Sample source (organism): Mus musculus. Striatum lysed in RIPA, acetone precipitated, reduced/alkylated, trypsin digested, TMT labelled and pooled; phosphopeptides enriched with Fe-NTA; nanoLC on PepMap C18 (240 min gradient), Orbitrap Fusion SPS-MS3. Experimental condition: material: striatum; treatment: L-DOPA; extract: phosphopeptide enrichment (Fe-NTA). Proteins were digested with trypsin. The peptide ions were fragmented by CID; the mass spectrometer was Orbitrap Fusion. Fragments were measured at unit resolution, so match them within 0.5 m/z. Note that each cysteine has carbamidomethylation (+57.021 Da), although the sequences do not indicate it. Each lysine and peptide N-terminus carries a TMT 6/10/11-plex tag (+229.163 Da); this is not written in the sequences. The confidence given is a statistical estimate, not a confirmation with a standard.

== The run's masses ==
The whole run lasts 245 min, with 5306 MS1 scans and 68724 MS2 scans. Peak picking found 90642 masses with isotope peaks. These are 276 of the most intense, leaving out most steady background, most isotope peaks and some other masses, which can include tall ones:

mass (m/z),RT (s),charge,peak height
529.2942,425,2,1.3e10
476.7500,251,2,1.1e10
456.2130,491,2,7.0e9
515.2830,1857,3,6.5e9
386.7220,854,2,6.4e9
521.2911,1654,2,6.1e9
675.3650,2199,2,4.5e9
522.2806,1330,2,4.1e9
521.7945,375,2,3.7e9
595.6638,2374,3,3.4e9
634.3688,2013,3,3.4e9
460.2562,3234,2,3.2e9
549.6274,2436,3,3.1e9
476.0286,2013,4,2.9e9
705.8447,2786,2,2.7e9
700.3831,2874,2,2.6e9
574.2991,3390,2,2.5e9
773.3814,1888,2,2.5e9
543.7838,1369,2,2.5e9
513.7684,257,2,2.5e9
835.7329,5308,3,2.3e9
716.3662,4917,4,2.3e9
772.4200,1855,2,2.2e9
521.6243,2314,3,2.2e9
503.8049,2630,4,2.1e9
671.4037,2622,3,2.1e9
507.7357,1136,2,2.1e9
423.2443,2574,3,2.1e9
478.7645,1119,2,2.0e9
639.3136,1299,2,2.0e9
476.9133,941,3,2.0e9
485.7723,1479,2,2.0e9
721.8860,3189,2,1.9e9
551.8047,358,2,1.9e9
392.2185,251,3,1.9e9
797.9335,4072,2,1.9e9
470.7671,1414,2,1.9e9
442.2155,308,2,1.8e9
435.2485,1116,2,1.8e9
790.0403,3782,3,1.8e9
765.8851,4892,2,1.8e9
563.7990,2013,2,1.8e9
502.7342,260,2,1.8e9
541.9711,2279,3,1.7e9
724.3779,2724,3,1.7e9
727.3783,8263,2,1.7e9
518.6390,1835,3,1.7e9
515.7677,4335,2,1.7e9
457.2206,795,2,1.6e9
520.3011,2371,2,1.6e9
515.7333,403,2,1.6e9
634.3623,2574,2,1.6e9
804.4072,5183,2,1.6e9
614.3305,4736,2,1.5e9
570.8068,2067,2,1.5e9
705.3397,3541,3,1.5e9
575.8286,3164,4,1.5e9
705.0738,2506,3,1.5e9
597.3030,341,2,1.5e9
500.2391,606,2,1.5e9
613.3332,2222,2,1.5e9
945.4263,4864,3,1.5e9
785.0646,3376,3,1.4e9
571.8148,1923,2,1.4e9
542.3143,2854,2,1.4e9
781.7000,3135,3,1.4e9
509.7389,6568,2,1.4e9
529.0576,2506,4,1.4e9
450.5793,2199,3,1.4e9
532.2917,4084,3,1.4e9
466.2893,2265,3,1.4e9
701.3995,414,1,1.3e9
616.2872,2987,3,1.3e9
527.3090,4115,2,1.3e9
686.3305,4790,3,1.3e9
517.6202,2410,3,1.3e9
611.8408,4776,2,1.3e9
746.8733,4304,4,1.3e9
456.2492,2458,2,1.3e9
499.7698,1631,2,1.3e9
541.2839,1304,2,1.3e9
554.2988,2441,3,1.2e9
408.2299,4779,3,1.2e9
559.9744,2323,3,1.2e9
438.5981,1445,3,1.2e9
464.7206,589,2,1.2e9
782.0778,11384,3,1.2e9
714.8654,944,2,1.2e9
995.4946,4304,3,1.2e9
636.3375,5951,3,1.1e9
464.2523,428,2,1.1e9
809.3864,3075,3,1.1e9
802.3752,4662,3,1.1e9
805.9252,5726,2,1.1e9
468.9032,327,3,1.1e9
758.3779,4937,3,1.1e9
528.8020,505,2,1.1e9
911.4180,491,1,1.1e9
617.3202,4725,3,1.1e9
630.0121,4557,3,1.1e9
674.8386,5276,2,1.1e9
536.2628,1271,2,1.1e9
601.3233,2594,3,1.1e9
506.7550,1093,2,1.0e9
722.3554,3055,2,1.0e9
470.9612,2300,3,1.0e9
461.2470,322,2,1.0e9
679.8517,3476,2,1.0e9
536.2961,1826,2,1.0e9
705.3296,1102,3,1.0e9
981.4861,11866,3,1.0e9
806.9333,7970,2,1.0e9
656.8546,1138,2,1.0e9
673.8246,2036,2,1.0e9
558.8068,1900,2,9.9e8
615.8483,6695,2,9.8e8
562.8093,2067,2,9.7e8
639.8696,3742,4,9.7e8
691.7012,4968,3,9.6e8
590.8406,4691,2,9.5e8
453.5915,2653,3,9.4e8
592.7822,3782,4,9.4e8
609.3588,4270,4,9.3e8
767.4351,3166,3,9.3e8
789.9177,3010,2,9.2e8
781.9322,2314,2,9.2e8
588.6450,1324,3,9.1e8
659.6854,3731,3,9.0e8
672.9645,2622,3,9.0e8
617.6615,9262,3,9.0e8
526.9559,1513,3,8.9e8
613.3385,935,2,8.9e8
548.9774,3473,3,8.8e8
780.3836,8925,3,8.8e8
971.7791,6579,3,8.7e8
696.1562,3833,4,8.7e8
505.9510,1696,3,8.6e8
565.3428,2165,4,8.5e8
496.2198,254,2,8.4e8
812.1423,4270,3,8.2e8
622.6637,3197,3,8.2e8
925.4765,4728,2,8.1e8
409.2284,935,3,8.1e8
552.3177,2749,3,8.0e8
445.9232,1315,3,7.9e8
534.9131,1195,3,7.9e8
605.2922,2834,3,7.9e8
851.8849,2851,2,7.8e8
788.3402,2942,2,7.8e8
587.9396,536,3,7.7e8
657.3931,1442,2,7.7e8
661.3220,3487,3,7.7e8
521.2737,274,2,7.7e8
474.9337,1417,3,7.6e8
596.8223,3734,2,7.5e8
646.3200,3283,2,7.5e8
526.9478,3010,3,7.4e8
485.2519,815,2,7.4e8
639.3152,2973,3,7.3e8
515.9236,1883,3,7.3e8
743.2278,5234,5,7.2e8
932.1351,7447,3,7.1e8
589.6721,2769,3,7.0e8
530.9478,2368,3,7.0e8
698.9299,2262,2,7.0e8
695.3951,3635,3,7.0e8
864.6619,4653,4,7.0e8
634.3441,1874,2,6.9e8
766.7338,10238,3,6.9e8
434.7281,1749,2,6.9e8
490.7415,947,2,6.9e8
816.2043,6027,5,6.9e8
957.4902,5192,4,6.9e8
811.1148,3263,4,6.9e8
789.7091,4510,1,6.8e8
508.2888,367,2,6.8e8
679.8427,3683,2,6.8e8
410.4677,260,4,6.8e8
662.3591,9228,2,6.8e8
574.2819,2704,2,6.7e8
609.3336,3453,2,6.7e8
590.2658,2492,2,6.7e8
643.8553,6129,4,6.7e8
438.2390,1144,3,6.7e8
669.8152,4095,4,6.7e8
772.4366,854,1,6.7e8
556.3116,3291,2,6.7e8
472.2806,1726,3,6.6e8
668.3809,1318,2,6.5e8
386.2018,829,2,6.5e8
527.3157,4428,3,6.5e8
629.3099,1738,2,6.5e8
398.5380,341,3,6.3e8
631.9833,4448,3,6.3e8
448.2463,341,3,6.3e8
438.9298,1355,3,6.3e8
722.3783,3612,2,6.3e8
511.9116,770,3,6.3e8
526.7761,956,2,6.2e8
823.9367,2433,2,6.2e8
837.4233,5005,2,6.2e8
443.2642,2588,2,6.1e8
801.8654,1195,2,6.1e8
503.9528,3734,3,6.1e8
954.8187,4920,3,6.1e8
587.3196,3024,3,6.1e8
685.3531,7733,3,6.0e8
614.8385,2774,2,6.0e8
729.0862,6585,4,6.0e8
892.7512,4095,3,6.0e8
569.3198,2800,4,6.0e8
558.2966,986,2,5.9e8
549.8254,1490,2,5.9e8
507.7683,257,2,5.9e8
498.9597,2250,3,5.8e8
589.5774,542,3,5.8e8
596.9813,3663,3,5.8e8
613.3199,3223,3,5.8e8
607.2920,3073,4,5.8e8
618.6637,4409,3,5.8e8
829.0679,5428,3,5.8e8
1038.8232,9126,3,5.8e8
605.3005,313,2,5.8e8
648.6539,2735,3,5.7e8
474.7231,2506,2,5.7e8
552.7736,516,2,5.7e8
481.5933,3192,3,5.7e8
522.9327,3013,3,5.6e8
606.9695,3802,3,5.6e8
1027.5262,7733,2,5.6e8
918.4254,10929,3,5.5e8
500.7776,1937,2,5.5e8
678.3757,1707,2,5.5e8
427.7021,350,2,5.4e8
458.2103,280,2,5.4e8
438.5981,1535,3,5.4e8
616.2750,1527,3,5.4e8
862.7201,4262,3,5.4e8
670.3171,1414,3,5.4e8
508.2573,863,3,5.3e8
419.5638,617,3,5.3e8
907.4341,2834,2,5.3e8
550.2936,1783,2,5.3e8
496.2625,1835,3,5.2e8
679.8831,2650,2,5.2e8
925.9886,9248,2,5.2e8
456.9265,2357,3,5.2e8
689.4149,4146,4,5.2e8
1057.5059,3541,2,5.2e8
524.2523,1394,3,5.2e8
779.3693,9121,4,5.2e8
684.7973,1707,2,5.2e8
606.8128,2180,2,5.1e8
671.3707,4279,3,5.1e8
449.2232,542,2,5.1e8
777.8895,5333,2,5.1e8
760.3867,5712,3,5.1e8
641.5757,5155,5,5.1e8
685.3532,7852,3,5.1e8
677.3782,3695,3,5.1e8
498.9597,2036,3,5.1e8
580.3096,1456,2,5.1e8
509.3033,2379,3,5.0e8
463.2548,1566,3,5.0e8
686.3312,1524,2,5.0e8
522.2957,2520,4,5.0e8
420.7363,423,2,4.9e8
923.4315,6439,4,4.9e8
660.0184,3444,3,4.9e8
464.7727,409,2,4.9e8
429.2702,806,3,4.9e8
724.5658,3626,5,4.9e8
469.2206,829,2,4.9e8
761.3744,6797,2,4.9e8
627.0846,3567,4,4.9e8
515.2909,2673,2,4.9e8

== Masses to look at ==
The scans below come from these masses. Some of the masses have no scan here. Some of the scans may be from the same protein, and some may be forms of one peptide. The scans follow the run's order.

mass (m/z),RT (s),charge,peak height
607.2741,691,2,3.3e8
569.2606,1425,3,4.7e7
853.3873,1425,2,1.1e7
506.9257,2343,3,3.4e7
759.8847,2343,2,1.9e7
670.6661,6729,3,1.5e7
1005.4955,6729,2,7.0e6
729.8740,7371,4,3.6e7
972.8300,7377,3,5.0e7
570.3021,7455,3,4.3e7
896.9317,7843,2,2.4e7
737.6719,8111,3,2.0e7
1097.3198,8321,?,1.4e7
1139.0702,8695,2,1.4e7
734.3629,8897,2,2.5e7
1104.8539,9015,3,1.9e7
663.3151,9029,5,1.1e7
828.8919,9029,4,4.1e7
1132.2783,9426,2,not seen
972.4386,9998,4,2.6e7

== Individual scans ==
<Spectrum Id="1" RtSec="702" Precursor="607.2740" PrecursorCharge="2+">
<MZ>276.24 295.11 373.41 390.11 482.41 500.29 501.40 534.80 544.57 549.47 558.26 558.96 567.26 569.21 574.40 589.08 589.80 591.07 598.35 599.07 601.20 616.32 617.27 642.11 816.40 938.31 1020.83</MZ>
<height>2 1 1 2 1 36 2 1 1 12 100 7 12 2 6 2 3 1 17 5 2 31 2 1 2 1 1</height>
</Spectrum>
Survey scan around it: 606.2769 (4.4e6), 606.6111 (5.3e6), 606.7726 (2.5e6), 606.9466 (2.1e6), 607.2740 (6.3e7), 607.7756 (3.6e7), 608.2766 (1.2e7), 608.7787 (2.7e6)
Identified fragments:
* 276.24 = y2
* 390.11 = y3
* 616.32 = y5
* 500.29 = b3-98
* 558.26 = precursor-98^2
* 617.27 = y5+i
Putative IDs:
  SNS[Phospho]PENTR 0.80
  S[Phospho]NSPENTR 0.10
From: Phospholipid phosphatase-related protein type 4 (Plppr4, Q7TME0)

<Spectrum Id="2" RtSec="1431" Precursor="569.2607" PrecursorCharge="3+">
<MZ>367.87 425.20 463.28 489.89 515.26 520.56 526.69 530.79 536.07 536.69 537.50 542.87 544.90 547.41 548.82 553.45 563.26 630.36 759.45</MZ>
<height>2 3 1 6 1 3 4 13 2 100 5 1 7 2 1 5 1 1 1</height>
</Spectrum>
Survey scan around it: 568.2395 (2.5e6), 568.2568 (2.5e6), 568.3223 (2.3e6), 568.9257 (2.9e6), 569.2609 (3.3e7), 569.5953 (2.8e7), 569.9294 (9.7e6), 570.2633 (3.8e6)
Identified fragments:
* 367.87 = y4^2
* 425.20 = y5^2
* 489.89 = y6^2
* 547.41 = y7^2
* 515.26 = b3-98
* 630.36 = b4-98
* 759.45 = b5-98
* 536.69 = precursor-98^3
Putative IDs:
  ES[Phospho]SDEDRDSK 0.80
  ESS[Phospho]DEDRDSK 0.20
From: Rab-like protein 6 (Rabl6, Q5U3K5)

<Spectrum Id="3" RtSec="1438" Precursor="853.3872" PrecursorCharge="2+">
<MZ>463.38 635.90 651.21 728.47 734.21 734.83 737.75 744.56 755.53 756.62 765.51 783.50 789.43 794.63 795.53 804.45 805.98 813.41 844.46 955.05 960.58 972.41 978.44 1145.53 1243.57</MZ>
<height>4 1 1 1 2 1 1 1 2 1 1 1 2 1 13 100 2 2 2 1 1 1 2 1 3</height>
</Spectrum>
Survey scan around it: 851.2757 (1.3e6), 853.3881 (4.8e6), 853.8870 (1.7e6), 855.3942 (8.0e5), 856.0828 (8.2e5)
Identified fragments:
* 463.38 = y2
* 1243.57 = b8
* 1145.53 = b8-98
* 804.45 = precursor-98^2
Putative IDs:
  ES[Phospho]SDEDRDSK 0.50
  ESS[Phospho]DEDRDSK 0.40
From: Rab-like protein 6 (Rabl6, Q5U3K5)

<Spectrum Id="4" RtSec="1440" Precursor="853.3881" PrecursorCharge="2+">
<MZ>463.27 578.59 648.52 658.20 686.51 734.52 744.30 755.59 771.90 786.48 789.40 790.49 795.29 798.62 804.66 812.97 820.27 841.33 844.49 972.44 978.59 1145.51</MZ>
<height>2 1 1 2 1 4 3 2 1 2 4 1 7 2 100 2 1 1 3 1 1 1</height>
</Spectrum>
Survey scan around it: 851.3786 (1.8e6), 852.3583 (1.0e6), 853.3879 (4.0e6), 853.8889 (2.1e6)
Identified fragments:
* 463.27 = y2
* 734.52 = y4
* 972.44 = b6
* 1145.51 = b8-98
* 804.66 = precursor-98^2
* 844.49 = precursor-18^2
Putative IDs:
  ESS[Phospho]DEDRDSK 0.45
  ES[Phospho]SDEDRDSK 0.45
From: Rab-like protein 6 (Rabl6, Q5U3K5)

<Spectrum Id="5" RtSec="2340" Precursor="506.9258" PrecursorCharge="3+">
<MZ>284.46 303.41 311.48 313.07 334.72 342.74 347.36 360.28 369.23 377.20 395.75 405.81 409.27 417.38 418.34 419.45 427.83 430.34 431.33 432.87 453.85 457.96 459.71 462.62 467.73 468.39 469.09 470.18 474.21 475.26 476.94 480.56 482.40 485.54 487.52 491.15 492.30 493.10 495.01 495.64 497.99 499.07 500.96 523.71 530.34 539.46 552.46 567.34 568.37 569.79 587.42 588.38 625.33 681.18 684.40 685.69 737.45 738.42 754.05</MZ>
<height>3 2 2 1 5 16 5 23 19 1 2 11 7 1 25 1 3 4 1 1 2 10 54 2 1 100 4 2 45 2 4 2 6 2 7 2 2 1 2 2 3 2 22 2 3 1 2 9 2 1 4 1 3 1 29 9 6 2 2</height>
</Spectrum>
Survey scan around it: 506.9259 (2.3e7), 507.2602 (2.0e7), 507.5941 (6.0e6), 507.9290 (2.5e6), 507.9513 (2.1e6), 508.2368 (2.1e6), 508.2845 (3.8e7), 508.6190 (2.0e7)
Identified fragments:
* 530.34 = y6
* 587.42 = y7
* 684.40 = y8
* 342.74 = y8^2
* 476.94 = y10^2
* 430.34 = b2
* 567.34 = b3
* 427.83 = y10-98^2
* 737.45 = b5-98
* 369.23 = b5-98^2
* 457.96 = b6-18^2
* 474.21 = precursor-98^3
* 500.96 = precursor-18^3
* 431.33 = b2+i
* 568.37 = b3+i
* 738.42 = b5-98+i
Putative IDs:
  TVHTS[Phospho]PGGGLGAR 0.98
From: Phospholipid phosphatase-related protein type 4 (Plppr4, Q7TME0)

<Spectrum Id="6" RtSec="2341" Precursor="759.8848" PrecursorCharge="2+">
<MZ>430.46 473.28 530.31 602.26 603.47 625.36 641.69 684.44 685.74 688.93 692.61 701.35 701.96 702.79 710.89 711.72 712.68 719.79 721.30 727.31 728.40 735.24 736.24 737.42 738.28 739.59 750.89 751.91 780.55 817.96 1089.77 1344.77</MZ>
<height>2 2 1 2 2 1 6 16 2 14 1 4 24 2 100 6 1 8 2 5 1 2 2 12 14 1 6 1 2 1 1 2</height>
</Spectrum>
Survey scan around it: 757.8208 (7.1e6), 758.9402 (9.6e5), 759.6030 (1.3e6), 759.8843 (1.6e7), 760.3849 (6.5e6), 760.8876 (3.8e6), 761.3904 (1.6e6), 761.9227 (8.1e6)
Identified fragments:
* 473.28 = y5
* 684.44 = y8
* 430.46 = b2
* 1344.77 = b12
* 737.42 = b5-98
* 710.89 = precursor-98^2
* 750.89 = precursor-18^2
Putative IDs:
  TVHTS[Phospho]PGGGLGAR 0.80
  TVHT[Phospho]SPGGGLGAR 0.05
From: Phospholipid phosphatase-related protein type 4 (Plppr4, Q7TME0)

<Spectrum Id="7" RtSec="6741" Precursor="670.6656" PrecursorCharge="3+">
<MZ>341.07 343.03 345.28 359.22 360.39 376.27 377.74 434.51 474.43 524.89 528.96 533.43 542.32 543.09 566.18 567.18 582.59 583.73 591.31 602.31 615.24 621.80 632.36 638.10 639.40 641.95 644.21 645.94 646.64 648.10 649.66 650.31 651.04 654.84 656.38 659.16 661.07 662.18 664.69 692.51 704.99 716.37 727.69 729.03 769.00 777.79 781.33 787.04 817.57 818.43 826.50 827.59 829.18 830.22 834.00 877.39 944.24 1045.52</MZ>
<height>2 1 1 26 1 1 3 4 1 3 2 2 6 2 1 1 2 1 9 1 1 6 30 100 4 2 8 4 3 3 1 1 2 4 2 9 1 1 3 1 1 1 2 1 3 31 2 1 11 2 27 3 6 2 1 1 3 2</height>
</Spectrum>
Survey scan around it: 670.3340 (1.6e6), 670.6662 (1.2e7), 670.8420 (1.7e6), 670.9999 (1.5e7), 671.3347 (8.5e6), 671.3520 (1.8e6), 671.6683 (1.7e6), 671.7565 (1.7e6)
Identified fragments:
* 359.22 = y3
* 829.18 = y7
* 944.24 = y8
* 591.31 = b8^2
* 769.00 = b11^2
* 826.50 = b12^2
* 341.07 = y3-18
* 377.74 = b5-98^2
* 542.32 = b8-98^2
* 777.79 = b12-98^2
* 817.57 = b12-18^2
* 638.10 = precursor-98^3
* 664.69 = precursor-18^3
* 360.39 = y3+i
* 830.22 = y7+i
Putative IDs:
  DALRS[Phospho]LTDLNQDPSR 0.98
From: Phospholipid phosphatase-related protein type 4 (Plppr4, Q7TME0)

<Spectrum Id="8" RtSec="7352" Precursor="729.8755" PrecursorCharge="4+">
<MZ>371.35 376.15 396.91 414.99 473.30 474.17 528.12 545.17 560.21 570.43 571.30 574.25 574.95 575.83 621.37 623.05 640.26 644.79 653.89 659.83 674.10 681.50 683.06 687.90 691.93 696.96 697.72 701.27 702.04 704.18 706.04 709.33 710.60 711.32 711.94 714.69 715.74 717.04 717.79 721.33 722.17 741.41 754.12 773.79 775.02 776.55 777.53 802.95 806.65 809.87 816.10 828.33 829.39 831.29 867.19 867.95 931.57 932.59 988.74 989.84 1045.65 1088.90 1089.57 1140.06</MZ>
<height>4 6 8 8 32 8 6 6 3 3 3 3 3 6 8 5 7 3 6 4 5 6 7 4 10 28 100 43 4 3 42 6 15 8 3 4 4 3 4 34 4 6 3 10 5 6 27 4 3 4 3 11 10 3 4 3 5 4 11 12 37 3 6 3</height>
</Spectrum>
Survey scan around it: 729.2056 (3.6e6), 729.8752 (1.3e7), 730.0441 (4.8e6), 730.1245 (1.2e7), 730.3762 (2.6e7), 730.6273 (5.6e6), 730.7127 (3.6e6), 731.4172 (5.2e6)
Identified fragments:
* 376.15 = y1
* 473.30 = y2
* 640.26 = y3
* 741.41 = y4
* 828.33 = y5
* 687.90 = b11^2
* 802.95 = b13^2
* 931.57 = b15^2
* 988.74 = b16^2
* 474.17 = y2+i
Putative IDs:
  PGSSQLVHIPEETQENISTS[Phospho]PK 0.85
  PGSSQLVHIPEETQENIST[Phospho]SPK 0.10
From: Phospholipid phosphatase-related protein type 4 (Plppr4, Q7TME0)

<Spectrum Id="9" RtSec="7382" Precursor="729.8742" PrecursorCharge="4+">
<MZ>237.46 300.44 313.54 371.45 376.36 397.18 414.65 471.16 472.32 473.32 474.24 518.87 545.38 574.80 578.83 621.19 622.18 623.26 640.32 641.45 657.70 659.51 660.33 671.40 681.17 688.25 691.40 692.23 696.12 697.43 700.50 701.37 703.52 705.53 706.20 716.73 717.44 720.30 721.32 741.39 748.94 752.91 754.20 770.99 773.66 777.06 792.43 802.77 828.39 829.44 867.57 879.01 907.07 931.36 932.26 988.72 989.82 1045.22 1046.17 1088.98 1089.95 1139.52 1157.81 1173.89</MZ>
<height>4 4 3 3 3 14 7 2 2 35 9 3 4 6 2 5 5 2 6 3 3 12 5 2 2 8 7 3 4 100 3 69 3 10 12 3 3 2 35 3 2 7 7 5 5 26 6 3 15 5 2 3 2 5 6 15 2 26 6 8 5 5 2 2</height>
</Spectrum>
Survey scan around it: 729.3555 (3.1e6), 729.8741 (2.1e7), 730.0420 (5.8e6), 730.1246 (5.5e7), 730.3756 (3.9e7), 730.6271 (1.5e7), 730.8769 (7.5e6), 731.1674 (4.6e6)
Same precursor as scan 8. Shared peaks include scan 8's b11^2, b16^2, y1, y2, y3, y4 and y5.
Identified fragments:
* 376.36 = y1
* 473.32 = y2
* 640.32 = y3
* 741.39 = y4
* 828.39 = y5
* 688.25 = b11^2
* 988.72 = b16^2
* 1045.22 = b17^2
* 1088.98 = b18^2
* 1173.89 = b20-98^2
* 705.53 = precursor-98^4
* 474.24 = y2+i
* 641.45 = y3+i
* 829.44 = y5+i
Putative IDs:
  PGSSQLVHIPEETQENISTS[Phospho]PK 0.95
From: Phospholipid phosphatase-related protein type 4 (Plppr4, Q7TME0)

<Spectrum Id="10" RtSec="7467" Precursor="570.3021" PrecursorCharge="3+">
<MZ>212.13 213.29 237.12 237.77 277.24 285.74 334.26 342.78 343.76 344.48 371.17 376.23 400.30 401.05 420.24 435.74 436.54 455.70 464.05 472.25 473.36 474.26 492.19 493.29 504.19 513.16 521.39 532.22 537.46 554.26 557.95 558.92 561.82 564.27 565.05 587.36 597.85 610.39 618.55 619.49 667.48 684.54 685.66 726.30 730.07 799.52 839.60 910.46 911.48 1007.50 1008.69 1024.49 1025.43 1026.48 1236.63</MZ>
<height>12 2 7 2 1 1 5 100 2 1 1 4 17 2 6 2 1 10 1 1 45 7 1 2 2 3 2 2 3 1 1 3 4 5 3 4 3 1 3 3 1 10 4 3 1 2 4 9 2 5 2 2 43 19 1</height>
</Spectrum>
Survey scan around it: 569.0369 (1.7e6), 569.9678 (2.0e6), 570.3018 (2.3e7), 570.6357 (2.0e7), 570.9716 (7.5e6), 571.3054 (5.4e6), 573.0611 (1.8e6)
Identified fragments:
* 376.23 = y1
* 473.36 = y2
* 237.12 = y2^2
* 587.36 = y3
* 684.54 = y4
* 342.78 = y4^2
* 400.30 = y5^2
* 435.74 = y6^2
* 726.30 = b4
* 420.24 = b5^2
* 910.46 = b6
* 455.70 = b6^2
* 1025.43 = b7
* 561.82 = b8^2
* 1007.50 = b7-18
* 1024.49 = b8-98
* 564.27 = precursor-18^3
* 474.26 = y2+i
* 685.66 = y4+i
* 911.48 = b6+i
* 1008.69 = b7-18+i
* 1026.48 = b7+i
Putative IDs:
  SLS[Phospho]ELADPNPK 0.65
  S[Phospho]LSELADPNPK 0.35
From: PH and SEC7 domain-containing protein 1 (Psd, Q5DTT2)

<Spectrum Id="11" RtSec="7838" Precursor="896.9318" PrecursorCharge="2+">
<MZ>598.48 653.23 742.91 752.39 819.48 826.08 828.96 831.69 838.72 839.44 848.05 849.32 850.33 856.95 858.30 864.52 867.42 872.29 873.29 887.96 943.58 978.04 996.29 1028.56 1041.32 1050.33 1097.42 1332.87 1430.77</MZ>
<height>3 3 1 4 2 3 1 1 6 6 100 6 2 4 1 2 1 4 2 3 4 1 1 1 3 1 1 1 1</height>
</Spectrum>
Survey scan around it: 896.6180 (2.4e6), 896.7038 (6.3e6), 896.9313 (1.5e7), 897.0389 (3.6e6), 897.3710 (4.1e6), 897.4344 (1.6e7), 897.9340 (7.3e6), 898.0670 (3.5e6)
Identified fragments:
* 752.39 = y6
* 1041.32 = b7
* 849.32 = y7-18
* 848.05 = precursor-98^2
* 887.96 = precursor-18^2
Putative IDs:
  ELGS[Phospho]TEDIYITSR 0.85
  ELGST[Phospho]EDIYITSR 0.05
From: Disheveled-associated activator of morphogenesis 2 (Daam2, Q80U19)

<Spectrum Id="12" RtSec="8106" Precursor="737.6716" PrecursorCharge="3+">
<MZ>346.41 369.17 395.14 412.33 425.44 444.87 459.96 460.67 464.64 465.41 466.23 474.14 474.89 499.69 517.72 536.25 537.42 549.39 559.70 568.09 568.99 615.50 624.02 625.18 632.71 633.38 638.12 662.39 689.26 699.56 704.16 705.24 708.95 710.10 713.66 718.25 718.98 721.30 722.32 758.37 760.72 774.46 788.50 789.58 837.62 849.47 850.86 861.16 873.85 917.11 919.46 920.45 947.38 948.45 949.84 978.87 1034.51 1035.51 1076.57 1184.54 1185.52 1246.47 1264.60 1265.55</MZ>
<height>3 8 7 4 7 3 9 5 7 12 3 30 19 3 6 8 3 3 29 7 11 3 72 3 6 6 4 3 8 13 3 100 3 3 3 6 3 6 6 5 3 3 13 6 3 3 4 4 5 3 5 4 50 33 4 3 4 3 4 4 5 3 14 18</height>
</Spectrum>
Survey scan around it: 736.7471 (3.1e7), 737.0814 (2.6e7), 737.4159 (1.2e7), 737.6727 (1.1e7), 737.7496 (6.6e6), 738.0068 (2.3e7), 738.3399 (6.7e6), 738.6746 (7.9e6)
Identified fragments:
* 369.17 = y3
* 536.25 = y4
* 721.30 = y6
* 947.38 = y8
* 474.14 = y8^2
* 1076.57 = y9
* 689.26 = b4
* 788.50 = b5
* 919.46 = b6
* 1034.51 = b7
* 1264.60 = b9
* 774.46 = b12^2
* 849.47 = y8-98
* 465.41 = y8-18^2
* 624.02 = b9-18^2
* 705.24 = precursor-98^3
* 537.42 = y4+i
* 789.58 = b5+i
* 920.45 = b6+i
* 948.45 = y8+i
* 1035.51 = b7+i
Putative IDs:
  MSLQVMDTEPEGQS[Phospho]PPR 0.99
From: Phospholipid phosphatase-related protein type 4 (Plppr4, Q7TME0)

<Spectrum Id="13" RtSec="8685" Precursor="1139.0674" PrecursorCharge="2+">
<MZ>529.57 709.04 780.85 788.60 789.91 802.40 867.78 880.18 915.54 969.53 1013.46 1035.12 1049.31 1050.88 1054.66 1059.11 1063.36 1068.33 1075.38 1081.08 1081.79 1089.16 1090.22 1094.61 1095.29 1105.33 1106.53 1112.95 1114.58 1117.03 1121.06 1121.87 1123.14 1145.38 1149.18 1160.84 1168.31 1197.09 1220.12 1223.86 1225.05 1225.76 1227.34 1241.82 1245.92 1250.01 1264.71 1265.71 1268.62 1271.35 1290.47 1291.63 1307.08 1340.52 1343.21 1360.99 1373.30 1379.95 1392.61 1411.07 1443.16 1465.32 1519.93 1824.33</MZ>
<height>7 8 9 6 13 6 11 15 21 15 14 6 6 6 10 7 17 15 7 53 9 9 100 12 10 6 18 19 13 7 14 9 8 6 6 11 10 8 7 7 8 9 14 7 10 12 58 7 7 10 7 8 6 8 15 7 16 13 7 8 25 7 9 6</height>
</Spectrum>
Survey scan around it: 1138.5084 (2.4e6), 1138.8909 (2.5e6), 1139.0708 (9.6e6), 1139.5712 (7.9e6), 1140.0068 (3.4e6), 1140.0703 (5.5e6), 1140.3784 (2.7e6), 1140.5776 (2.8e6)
Identified fragments:
* 529.57 = y5
* 1054.66 = y12
* 1264.71 = y14
* 1379.95 = y15
* 867.78 = y18^2
* 1013.46 = b7
* 915.54 = b7-98
* 1090.22 = precursor-98^2
* 1265.71 = y14+i
Putative IDs:
  LEAS[Phospho]TSDPLPAGGGSVLPGSR 0.40
  LEASTS[Phospho]DPLPAGGGSVLPGSR 0.35
  LEAST[Phospho]SDPLPAGGGSVLPGSR 0.15
From: PH and SEC7 domain-containing protein 1 (Psd, Q5DTT2)

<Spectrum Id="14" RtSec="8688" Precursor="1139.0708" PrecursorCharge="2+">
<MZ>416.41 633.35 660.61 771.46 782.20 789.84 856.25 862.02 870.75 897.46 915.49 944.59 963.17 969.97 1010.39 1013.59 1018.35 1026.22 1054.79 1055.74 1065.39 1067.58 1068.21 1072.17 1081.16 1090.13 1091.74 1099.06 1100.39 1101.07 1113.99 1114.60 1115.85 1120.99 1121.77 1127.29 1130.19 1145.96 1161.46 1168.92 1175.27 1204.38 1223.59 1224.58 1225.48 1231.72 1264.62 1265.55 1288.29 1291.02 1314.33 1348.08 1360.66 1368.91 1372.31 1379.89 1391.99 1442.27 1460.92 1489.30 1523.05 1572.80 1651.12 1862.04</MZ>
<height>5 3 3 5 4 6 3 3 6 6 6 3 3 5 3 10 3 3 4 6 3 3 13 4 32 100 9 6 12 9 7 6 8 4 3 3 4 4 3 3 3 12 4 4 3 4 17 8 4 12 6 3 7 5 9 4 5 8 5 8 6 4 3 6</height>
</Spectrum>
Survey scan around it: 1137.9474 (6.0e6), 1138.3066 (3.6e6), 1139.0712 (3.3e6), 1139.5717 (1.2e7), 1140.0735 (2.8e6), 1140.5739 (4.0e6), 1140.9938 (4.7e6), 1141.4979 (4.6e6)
Identified fragments:
* 416.41 = y4
* 1264.62 = y14
* 1379.89 = y15
* 1013.59 = b7
* 1223.59 = b9
* 1862.04 = b17
* 915.49 = b7-98
* 1090.13 = precursor-98^2
* 1130.19 = precursor-18^2
* 1265.55 = y14+i
Putative IDs:
  LEASTS[Phospho]DPLPAGGGSVLPGSR 0.45
  LEAS[Phospho]TSDPLPAGGGSVLPGSR 0.30
  LEAST[Phospho]SDPLPAGGGSVLPGSR 0.15
From: PH and SEC7 domain-containing protein 1 (Psd, Q5DTT2)

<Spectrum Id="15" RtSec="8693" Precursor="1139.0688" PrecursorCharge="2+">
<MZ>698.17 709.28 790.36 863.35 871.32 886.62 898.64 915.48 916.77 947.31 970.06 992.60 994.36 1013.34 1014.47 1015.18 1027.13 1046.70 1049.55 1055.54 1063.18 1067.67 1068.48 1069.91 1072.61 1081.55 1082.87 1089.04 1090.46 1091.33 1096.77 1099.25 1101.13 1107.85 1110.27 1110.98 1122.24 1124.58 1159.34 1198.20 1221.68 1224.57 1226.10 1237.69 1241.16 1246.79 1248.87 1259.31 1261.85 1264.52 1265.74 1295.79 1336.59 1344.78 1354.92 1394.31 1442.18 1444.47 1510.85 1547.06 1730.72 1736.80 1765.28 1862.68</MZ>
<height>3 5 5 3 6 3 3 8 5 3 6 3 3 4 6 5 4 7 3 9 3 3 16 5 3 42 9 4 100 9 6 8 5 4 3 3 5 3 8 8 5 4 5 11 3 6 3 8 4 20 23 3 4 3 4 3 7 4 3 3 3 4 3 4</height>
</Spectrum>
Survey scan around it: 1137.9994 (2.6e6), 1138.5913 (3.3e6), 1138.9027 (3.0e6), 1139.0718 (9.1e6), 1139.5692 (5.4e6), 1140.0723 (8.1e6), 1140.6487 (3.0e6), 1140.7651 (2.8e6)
Identified fragments:
* 886.62 = y10
* 1264.52 = y14
* 1013.34 = b7
* 1246.79 = y14-18
* 915.48 = b7-98
* 1730.72 = b16-18
* 1090.46 = precursor-98^2
Putative IDs:
  LEASTS[Phospho]DPLPAGGGSVLPGSR 0.50
  LEAS[Phospho]TSDPLPAGGGSVLPGSR 0.25
  LEAST[Phospho]SDPLPAGGGSVLPGSR 0.15
From: PH and SEC7 domain-containing protein 1 (Psd, Q5DTT2)

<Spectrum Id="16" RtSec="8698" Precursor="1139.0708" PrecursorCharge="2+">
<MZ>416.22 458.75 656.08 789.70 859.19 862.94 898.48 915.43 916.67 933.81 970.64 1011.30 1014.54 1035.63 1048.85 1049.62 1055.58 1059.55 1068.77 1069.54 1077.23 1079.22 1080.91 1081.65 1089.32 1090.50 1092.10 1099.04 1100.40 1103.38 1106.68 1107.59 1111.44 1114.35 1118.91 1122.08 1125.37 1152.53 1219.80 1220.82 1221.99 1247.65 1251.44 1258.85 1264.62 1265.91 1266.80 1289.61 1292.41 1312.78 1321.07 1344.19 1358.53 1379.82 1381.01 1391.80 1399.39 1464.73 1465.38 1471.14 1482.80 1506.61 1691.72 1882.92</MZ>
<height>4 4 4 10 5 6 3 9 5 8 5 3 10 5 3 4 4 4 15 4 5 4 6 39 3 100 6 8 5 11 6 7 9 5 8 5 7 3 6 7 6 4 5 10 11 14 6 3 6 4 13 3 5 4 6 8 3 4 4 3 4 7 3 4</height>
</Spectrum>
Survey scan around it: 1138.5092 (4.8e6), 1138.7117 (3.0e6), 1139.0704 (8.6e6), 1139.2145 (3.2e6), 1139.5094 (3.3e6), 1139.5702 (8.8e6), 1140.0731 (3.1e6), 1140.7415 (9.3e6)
Identified fragments:
* 416.22 = y4
* 1264.62 = y14
* 1379.82 = y15
* 898.48 = b6
* 1321.07 = b10
* 1391.80 = b11
* 915.43 = b7-98
* 1464.73 = b14-98
* 1090.50 = precursor-98^2
Putative IDs:
  LEASTS[Phospho]DPLPAGGGSVLPGSR 0.55
  LEAS[Phospho]TSDPLPAGGGSVLPGSR 0.25
  LEAST[Phospho]SDPLPAGGGSVLPGSR 0.10
From: PH and SEC7 domain-containing protein 1 (Psd, Q5DTT2)

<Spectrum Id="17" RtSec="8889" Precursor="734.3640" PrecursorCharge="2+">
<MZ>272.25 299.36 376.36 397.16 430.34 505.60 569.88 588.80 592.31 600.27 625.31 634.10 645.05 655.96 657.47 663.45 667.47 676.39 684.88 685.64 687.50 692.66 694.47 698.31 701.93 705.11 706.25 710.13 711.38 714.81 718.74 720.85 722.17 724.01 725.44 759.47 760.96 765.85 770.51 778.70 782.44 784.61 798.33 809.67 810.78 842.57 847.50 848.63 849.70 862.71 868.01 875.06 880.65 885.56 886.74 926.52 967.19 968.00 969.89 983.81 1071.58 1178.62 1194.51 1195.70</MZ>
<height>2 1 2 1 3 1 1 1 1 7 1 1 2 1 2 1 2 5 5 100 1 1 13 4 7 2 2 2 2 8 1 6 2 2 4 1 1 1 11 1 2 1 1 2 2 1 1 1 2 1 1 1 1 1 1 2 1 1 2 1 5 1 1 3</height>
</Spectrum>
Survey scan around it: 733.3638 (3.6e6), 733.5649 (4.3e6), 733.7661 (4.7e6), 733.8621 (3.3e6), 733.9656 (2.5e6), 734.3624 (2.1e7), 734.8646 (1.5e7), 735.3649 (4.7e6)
Identified fragments:
* 430.34 = y4
* 770.51 = y8
* 1071.58 = y10
* 698.31 = b3
* 600.27 = b3-98
* 1195.70 = b10-98
* 685.64 = precursor-98^2
* 725.44 = precursor-18^2
Putative IDs:
  S[Phospho]WDLGGISAPR 0.99
From: PH and SEC7 domain-containing protein 1 (Psd, Q5DTT2)

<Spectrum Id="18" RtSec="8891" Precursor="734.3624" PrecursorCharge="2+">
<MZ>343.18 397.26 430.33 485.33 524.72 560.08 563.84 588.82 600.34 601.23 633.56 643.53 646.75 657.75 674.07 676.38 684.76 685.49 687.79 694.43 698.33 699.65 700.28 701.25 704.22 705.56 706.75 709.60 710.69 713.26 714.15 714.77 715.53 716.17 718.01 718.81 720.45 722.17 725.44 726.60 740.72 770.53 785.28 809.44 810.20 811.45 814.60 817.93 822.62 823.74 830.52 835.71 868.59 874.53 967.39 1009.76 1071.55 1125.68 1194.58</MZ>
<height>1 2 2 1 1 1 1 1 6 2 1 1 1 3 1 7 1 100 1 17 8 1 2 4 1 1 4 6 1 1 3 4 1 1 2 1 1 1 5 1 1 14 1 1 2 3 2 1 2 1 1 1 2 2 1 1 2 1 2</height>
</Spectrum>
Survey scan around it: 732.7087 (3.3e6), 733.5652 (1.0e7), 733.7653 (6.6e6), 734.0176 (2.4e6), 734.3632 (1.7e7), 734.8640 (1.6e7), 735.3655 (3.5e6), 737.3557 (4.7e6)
Same precursor as scan 17 and at about the same time. The peaks in common include scan 17's b3, y4 and y10.
Identified fragments:
* 430.33 = y4
* 1071.55 = y10
* 698.33 = b3
* 811.45 = b4
* 485.33 = b2-98
* 600.34 = b3-98
* 770.53 = y8 or b5-98
* 685.49 = precursor-98^2
* 725.44 = precursor-18^2
* 601.23 = b3-98+i
Putative IDs:
  S[Phospho]WDLGGISAPR 0.99
From: PH and SEC7 domain-containing protein 1 (Psd, Q5DTT2)

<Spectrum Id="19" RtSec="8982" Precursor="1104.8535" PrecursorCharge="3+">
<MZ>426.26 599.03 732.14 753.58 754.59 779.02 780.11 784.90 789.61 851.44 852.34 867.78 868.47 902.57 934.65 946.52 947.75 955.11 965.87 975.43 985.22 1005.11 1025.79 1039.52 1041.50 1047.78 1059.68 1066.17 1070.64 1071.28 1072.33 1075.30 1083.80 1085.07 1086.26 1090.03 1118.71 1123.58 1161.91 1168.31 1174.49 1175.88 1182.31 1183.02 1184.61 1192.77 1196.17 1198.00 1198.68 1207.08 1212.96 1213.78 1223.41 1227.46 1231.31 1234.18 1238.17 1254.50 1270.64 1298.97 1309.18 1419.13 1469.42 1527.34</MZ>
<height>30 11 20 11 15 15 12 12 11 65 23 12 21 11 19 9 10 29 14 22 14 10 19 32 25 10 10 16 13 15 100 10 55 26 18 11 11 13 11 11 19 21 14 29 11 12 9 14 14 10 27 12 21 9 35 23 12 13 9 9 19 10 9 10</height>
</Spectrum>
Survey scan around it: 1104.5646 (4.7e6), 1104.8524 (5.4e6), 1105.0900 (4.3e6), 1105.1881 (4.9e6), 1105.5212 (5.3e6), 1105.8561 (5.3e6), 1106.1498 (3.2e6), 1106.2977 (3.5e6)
Identified fragments:
* 754.59 = y5
* 851.44 = y6
* 426.26 = y6^2
* 784.90 = b11^2
* 1083.80 = b16^2
* 1469.42 = b24^2
* 1270.64 = b9-98
* 1118.71 = b18-98^2
* 1231.31 = b20-98^2 or b19^2
* 1072.33 = precursor-98^3
* 852.34 = y6+i
Putative IDs:
  FPVREDLS[Phospho]DVTDEDT[Phospho]GPAQPPPPSK 0.45
  FPVREDLSDVT[Phospho]DEDT[Phospho]GPAQPPPPSK 0.20
  FPVREDLS[Phospho]DVT[Phospho]DEDTGPAQPPPPSK 0.20
From: Rab-like protein 6 (Rabl6, Q5U3K5)

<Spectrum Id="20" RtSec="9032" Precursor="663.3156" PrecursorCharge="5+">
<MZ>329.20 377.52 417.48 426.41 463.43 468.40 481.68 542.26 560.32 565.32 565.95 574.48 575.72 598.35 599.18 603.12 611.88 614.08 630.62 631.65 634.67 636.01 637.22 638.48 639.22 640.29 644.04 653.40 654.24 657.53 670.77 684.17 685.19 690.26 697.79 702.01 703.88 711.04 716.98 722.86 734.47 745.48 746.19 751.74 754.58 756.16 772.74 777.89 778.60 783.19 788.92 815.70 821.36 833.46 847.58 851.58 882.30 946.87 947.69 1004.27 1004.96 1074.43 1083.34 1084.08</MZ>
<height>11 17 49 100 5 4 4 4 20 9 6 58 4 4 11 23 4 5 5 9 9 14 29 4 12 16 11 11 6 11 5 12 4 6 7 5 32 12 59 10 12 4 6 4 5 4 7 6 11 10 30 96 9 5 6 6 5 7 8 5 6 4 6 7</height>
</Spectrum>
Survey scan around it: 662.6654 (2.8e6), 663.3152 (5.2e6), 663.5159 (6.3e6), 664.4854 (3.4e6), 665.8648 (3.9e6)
Identified fragments:
* 463.43 = y2
* 560.32 = y3
* 657.53 = y4
* 754.58 = y5
* 851.58 = y6
* 426.41 = y6^2
* 574.48 = y9^2
* 603.12 = y10^2
* 653.40 = y11^2
* 711.04 = y12^2
* 377.52 = b1
* 734.47 = b10^2
* 636.01 = b9-98^2
* 644.04 = precursor-98^5
Putative IDs:
  FPVREDLS[Phospho]DVT[Phospho]DEDTGPAQPPPPSK 0.95
From: Rab-like protein 6 (Rabl6, Q5U3K5)

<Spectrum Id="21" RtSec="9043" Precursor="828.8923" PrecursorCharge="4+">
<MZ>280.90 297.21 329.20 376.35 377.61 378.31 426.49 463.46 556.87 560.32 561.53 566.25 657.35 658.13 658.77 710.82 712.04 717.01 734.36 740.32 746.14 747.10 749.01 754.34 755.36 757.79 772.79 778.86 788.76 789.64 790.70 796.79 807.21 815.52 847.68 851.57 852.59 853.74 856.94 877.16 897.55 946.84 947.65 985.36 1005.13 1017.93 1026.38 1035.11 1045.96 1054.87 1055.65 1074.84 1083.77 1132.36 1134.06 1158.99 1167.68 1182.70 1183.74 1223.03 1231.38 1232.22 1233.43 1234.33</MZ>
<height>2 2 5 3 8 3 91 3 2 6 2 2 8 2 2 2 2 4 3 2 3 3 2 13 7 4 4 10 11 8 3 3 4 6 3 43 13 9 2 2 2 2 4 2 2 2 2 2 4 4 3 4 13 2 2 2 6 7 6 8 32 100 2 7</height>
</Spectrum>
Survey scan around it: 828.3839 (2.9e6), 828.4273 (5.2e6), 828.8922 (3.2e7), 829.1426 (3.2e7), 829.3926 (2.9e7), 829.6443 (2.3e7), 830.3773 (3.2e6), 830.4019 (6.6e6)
The same neutral mass as scan 20, at another charge and at about the same time. The peaks in common include that scan's b10^2, y2, y3, y4, y5, y6, y6^2 and y12^2.
Identified fragments:
* 376.35 = y1
* 463.46 = y2
* 560.32 = y3
* 657.35 = y4
* 329.20 = y4^2
* 754.34 = y5
* 377.61 = y5^2
* 851.57 = y6
* 426.49 = y6^2
* 710.82 = y12^2
* 734.36 = b10^2
* 1054.87 = b15^2
* 1083.77 = b16^2
* 1167.68 = b18^2
* 1182.70 = b19-98^2
* 1231.38 = b19^2 or b20-98^2
* 755.36 = y5+i
* 852.59 = y6+i
Putative IDs:
  FPVREDLS[Phospho]DVT[Phospho]DEDTGPAQPPPPSK 0.85
  FPVREDLS[Phospho]DVTDEDT[Phospho]GPAQPPPPSK 0.10
From: Rab-like protein 6 (Rabl6, Q5U3K5)

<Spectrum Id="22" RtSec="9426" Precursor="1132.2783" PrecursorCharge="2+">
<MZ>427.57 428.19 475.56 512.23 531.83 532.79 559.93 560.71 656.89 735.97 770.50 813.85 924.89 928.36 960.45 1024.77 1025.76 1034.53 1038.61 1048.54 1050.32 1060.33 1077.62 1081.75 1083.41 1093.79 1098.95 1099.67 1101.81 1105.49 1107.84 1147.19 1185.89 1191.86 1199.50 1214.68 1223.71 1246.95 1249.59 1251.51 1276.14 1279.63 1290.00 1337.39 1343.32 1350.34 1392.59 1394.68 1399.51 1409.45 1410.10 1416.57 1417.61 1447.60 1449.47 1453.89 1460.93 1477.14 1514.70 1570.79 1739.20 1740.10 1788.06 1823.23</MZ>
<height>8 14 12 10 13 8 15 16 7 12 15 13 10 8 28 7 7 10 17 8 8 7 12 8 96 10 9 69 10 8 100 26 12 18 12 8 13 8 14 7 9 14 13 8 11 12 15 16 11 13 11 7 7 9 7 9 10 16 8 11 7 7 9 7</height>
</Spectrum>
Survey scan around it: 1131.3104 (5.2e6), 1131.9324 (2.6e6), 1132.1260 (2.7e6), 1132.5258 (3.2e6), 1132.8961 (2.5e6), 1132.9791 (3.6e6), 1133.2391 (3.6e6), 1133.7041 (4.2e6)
Identified fragments: none
Putative IDs: none found

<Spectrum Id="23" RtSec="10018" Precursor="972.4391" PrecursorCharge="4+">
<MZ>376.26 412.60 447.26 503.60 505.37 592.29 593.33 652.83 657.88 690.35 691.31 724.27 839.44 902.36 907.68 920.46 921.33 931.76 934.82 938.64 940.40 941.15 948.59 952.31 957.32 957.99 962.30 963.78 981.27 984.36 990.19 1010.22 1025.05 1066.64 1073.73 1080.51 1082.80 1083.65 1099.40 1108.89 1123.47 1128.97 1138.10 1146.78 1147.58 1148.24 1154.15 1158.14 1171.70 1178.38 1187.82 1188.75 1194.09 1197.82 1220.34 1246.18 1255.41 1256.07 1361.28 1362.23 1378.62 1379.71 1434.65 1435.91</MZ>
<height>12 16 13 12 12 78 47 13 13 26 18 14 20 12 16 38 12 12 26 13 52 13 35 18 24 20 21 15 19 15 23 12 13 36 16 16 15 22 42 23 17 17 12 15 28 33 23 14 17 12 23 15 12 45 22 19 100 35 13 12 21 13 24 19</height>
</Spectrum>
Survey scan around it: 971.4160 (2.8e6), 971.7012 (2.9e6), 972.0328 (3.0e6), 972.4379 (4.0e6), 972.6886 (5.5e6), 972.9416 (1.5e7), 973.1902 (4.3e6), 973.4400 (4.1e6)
Identified fragments:
* 376.26 = y1
* 505.37 = y2
* 592.29 = y3
* 920.46 = y6
* 1378.62 = y10
* 1220.34 = y20^2
* 931.76 = b17^2
* 1082.80 = b19^2
* 1197.82 = b21^2
* 1255.41 = b22^2
* 1361.28 = b24^2
* 1434.65 = b25^2
* 902.36 = y6-18
* 940.40 = b18-98^2
* 1148.24 = b21-98^2
* 1246.18 = b22-18^2
* 724.27 = b6 or b12^2
* 921.33 = y6+i
* 1379.71 = y10+i
Putative IDs:
  ASAGHAVS[Phospho]ITQDDGGADDWETDPDFVNDVSEK 0.50
  AS[Phospho]AGHAVSITQDDGGADDWETDPDFVNDVSEK 0.25
  ASAGHAVSIT[Phospho]QDDGGADDWETDPDFVNDVSEK 0.20
From: Src substrate cortactin (Cttn, Q60598)

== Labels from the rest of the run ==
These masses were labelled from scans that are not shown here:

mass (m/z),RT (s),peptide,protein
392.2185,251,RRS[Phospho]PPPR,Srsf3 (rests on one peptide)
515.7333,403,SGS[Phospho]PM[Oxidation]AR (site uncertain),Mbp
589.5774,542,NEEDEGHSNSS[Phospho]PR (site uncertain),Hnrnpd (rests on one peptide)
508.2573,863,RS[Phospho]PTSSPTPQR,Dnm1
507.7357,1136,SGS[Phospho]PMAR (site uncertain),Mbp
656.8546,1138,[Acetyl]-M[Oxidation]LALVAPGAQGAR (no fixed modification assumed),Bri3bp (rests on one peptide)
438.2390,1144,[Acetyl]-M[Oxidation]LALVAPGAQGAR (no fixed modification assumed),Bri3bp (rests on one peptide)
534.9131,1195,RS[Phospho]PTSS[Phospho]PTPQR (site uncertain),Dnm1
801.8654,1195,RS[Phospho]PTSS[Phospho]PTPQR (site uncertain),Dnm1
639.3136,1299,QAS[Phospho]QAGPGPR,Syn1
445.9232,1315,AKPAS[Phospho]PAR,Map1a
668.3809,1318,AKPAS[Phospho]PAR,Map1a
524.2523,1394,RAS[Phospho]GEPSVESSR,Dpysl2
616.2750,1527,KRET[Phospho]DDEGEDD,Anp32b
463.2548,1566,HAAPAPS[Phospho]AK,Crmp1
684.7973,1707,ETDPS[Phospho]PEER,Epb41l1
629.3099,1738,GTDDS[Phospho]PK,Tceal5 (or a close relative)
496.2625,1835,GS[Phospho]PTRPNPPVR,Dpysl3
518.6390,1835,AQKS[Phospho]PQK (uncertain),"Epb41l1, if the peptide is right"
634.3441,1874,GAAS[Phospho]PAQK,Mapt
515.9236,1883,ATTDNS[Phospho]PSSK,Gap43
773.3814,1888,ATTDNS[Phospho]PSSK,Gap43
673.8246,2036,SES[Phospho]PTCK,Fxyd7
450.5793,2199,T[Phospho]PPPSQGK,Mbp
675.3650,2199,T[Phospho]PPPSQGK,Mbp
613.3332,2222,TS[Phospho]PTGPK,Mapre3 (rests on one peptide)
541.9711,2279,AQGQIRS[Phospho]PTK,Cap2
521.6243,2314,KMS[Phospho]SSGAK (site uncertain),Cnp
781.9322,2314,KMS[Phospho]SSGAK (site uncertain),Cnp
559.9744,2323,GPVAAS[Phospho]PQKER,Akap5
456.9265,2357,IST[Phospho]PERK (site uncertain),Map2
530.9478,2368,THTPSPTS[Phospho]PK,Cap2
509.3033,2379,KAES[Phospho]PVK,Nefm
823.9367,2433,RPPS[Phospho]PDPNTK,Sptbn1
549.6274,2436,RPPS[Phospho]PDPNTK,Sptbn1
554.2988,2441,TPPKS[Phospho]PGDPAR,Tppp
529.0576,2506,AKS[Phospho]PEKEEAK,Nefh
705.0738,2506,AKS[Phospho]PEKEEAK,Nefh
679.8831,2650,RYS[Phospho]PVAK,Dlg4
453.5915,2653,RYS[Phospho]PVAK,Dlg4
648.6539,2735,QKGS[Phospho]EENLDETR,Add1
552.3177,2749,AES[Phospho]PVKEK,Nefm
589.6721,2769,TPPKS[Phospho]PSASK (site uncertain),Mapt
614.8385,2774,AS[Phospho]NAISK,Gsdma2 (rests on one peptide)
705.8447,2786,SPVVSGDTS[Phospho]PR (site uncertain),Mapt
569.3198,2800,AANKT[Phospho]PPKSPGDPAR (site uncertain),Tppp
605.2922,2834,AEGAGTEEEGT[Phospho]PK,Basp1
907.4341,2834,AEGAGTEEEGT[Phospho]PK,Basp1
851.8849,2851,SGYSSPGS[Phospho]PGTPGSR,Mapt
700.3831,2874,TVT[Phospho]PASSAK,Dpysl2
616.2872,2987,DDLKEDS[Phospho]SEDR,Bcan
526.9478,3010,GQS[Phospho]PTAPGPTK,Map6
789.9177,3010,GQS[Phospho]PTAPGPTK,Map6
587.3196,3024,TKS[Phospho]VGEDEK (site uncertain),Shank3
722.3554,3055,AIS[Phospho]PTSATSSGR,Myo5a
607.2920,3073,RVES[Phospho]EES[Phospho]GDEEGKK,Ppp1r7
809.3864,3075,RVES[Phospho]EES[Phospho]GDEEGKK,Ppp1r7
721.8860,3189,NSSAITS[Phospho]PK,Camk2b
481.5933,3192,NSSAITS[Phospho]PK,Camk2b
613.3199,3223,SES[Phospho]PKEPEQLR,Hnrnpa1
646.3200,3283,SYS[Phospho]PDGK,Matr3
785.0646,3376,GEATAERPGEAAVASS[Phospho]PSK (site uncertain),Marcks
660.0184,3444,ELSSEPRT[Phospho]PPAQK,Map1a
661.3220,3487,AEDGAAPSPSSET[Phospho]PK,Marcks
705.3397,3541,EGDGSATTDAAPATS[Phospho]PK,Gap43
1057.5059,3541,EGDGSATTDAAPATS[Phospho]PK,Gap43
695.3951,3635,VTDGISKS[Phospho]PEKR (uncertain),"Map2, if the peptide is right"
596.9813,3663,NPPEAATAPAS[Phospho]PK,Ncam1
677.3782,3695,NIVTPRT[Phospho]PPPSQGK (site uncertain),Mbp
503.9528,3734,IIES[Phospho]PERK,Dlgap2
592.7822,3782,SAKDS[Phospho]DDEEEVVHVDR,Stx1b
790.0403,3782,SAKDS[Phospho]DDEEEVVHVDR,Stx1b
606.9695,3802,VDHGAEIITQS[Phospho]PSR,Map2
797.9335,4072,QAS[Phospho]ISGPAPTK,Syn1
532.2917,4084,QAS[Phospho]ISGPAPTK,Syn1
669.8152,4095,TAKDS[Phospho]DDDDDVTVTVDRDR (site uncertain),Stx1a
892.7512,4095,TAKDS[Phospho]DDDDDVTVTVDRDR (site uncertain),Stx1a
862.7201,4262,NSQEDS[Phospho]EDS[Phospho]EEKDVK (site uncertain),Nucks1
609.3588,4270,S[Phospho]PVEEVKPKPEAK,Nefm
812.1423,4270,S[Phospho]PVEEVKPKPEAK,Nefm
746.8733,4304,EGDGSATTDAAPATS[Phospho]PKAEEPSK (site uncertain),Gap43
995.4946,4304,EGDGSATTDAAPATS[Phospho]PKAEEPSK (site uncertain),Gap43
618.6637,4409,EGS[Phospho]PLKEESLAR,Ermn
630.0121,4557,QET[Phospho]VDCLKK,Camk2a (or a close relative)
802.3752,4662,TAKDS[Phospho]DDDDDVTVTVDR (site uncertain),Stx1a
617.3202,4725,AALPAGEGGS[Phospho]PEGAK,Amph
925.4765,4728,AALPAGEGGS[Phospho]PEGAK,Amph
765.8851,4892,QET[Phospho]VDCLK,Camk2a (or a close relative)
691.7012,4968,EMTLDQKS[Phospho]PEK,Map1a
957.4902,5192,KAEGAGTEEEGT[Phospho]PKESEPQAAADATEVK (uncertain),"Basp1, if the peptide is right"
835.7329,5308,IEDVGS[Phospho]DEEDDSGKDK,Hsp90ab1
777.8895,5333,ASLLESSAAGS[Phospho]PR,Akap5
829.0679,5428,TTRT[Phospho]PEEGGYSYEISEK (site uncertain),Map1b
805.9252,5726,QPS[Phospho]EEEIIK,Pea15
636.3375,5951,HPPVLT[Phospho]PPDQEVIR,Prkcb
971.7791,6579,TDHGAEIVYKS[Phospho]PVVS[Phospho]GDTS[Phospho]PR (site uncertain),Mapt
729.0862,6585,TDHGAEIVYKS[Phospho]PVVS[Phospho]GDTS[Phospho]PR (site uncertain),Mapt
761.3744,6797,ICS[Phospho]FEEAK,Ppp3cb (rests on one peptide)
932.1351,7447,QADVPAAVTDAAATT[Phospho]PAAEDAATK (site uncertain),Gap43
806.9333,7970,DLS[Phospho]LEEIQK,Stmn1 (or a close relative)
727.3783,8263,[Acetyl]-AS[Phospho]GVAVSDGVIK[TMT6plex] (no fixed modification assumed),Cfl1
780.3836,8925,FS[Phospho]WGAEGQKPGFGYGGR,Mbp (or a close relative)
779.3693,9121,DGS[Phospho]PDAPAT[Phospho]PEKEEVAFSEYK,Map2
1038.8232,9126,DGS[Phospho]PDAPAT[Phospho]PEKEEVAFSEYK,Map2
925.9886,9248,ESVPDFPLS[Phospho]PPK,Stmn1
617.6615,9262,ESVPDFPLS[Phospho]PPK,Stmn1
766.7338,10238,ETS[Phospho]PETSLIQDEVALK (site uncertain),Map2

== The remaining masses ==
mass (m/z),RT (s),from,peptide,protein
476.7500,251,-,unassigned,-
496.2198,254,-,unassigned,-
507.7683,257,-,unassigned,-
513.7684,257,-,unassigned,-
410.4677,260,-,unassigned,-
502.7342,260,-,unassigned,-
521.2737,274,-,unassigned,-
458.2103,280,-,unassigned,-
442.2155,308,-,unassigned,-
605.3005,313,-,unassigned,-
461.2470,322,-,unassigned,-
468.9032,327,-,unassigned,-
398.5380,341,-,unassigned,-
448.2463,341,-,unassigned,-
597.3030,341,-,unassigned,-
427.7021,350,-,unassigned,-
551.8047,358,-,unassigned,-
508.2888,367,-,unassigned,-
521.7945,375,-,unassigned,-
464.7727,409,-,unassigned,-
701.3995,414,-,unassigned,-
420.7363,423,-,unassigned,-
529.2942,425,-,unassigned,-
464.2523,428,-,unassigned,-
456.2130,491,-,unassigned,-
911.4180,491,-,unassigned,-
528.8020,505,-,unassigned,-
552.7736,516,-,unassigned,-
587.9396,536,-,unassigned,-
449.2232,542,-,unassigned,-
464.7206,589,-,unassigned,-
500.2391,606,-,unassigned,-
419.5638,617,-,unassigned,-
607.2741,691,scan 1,SNS[Phospho]PENTR (site uncertain),Plppr4
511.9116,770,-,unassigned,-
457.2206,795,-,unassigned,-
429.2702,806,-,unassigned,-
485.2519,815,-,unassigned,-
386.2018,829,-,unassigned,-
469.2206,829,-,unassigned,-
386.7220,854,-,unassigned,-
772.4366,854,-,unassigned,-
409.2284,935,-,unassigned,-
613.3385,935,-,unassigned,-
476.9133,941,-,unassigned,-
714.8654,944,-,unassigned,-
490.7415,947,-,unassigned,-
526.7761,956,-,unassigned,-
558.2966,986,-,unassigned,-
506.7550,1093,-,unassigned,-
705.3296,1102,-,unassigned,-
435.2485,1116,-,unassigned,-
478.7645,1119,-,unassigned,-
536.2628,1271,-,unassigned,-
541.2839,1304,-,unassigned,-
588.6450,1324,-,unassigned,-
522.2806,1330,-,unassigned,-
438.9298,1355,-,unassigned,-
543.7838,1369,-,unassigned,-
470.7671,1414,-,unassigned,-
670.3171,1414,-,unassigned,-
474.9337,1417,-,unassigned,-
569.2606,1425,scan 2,ES[Phospho]SDEDRDSK (site uncertain),Rabl6
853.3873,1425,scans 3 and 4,ES[Phospho]SDEDRDSK (site uncertain),Rabl6
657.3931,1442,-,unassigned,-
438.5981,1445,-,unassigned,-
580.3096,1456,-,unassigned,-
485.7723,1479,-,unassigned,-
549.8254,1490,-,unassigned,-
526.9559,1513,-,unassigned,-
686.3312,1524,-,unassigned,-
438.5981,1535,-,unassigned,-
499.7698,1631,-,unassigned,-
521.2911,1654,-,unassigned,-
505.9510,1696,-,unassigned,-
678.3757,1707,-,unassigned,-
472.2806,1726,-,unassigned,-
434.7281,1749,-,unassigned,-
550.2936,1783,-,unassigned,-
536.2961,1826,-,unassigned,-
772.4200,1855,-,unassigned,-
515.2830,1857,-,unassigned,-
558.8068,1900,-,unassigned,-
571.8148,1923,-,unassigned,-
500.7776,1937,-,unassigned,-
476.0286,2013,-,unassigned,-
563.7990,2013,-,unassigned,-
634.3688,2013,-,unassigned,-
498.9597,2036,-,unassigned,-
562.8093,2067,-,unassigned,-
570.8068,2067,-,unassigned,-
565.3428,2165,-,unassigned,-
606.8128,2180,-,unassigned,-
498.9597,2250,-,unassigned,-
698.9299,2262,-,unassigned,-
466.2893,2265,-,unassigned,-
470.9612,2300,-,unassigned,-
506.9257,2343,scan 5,TVHTS[Phospho]PGGGLGAR,Plppr4
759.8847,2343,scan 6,TVHTS[Phospho]PGGGLGAR (site uncertain),Plppr4
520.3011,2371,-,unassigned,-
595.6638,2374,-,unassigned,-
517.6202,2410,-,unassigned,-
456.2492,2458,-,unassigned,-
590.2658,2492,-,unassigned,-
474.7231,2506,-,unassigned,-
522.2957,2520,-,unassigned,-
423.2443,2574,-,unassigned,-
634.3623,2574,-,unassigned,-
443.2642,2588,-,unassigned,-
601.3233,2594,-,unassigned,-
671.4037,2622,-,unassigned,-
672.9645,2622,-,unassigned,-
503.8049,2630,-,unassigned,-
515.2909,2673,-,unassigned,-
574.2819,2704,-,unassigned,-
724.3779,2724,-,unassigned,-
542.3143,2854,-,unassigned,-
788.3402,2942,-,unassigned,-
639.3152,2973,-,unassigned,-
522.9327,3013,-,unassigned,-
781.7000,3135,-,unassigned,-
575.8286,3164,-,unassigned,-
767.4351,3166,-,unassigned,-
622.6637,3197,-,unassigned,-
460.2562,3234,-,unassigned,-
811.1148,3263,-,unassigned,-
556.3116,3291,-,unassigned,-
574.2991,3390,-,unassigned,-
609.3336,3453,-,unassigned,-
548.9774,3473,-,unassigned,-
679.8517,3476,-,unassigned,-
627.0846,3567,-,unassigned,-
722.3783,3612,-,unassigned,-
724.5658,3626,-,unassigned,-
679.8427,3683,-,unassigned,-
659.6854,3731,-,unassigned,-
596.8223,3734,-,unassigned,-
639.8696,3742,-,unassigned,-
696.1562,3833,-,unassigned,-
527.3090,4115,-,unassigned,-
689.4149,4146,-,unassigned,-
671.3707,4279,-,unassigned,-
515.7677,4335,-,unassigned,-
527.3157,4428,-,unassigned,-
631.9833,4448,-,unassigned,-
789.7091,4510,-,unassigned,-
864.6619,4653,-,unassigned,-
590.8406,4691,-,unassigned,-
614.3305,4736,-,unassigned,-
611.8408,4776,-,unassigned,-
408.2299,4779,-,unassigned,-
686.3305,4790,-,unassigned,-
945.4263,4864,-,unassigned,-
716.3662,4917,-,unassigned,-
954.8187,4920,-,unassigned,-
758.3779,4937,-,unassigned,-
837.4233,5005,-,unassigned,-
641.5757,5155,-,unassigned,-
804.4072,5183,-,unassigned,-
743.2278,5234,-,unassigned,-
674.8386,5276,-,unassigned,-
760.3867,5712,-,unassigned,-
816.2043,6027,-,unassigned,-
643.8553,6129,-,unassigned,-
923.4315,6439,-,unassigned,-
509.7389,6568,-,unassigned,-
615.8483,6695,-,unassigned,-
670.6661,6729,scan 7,DALRS[Phospho]LTDLNQDPSR,Plppr4
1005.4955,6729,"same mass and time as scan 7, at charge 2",DALRS[Phospho]LTDLNQDPSR,Plppr4
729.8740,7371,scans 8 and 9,PGSSQLVHIPEETQENISTS[Phospho]PK,Plppr4
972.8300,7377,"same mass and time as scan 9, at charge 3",PGSSQLVHIPEETQENISTS[Phospho]PK,Plppr4
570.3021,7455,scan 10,SLS[Phospho]ELADPNPK (site uncertain),Psd
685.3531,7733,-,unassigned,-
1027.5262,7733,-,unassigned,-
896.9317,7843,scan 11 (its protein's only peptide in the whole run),ELGS[Phospho]TEDIYITSR (site uncertain),Daam2 (rests on one peptide)
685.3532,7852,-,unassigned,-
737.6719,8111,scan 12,MSLQVMDTEPEGQS[Phospho]PPR,Plppr4
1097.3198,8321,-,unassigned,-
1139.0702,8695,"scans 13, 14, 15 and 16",LEASTS[Phospho]DPLPAGGGSVLPGSR (site uncertain),Psd
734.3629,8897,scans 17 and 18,S[Phospho]WDLGGISAPR,Psd
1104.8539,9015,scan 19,FPVREDLS[Phospho]DVTDEDT[Phospho]GPAQPPPPSK (site uncertain),Rabl6
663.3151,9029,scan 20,FPVREDLS[Phospho]DVT[Phospho]DEDTGPAQPPPPSK,Rabl6
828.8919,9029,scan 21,FPVREDLS[Phospho]DVT[Phospho]DEDTGPAQPPPPSK (site uncertain),Rabl6
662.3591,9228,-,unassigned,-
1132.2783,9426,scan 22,unassigned,-
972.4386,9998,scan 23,ASAGHAVS[Phospho]ITQDDGGADDWETDPDFVNDVSEK (site uncertain),Cttn
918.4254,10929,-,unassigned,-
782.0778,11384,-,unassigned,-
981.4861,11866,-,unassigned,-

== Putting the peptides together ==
- Scans 1, 5, 6, 7, 8, 9 and 12: 5 peptides of Phospholipid phosphatase-related protein type 4 (Plppr4, Q7TME0). These scans cover residues 33-45, 343-357, 461-477, 530-551 and 744-751 of its 766 residues.
- Scans 2, 3, 4, 19, 20 and 21: 2 peptides of Rab-like protein 6 (Rabl6, Q5U3K5). These scans cover residues 587-611 and 636-645 of its 725 residues.
- Scans 10, 13, 14, 15, 16, 17 and 18: 3 peptides of PH and SEC7 domain-containing protein 1 (Psd, Q5DTT2). These scans cover residues 126-136, 151-171 and 720-730 of its 1024 residues.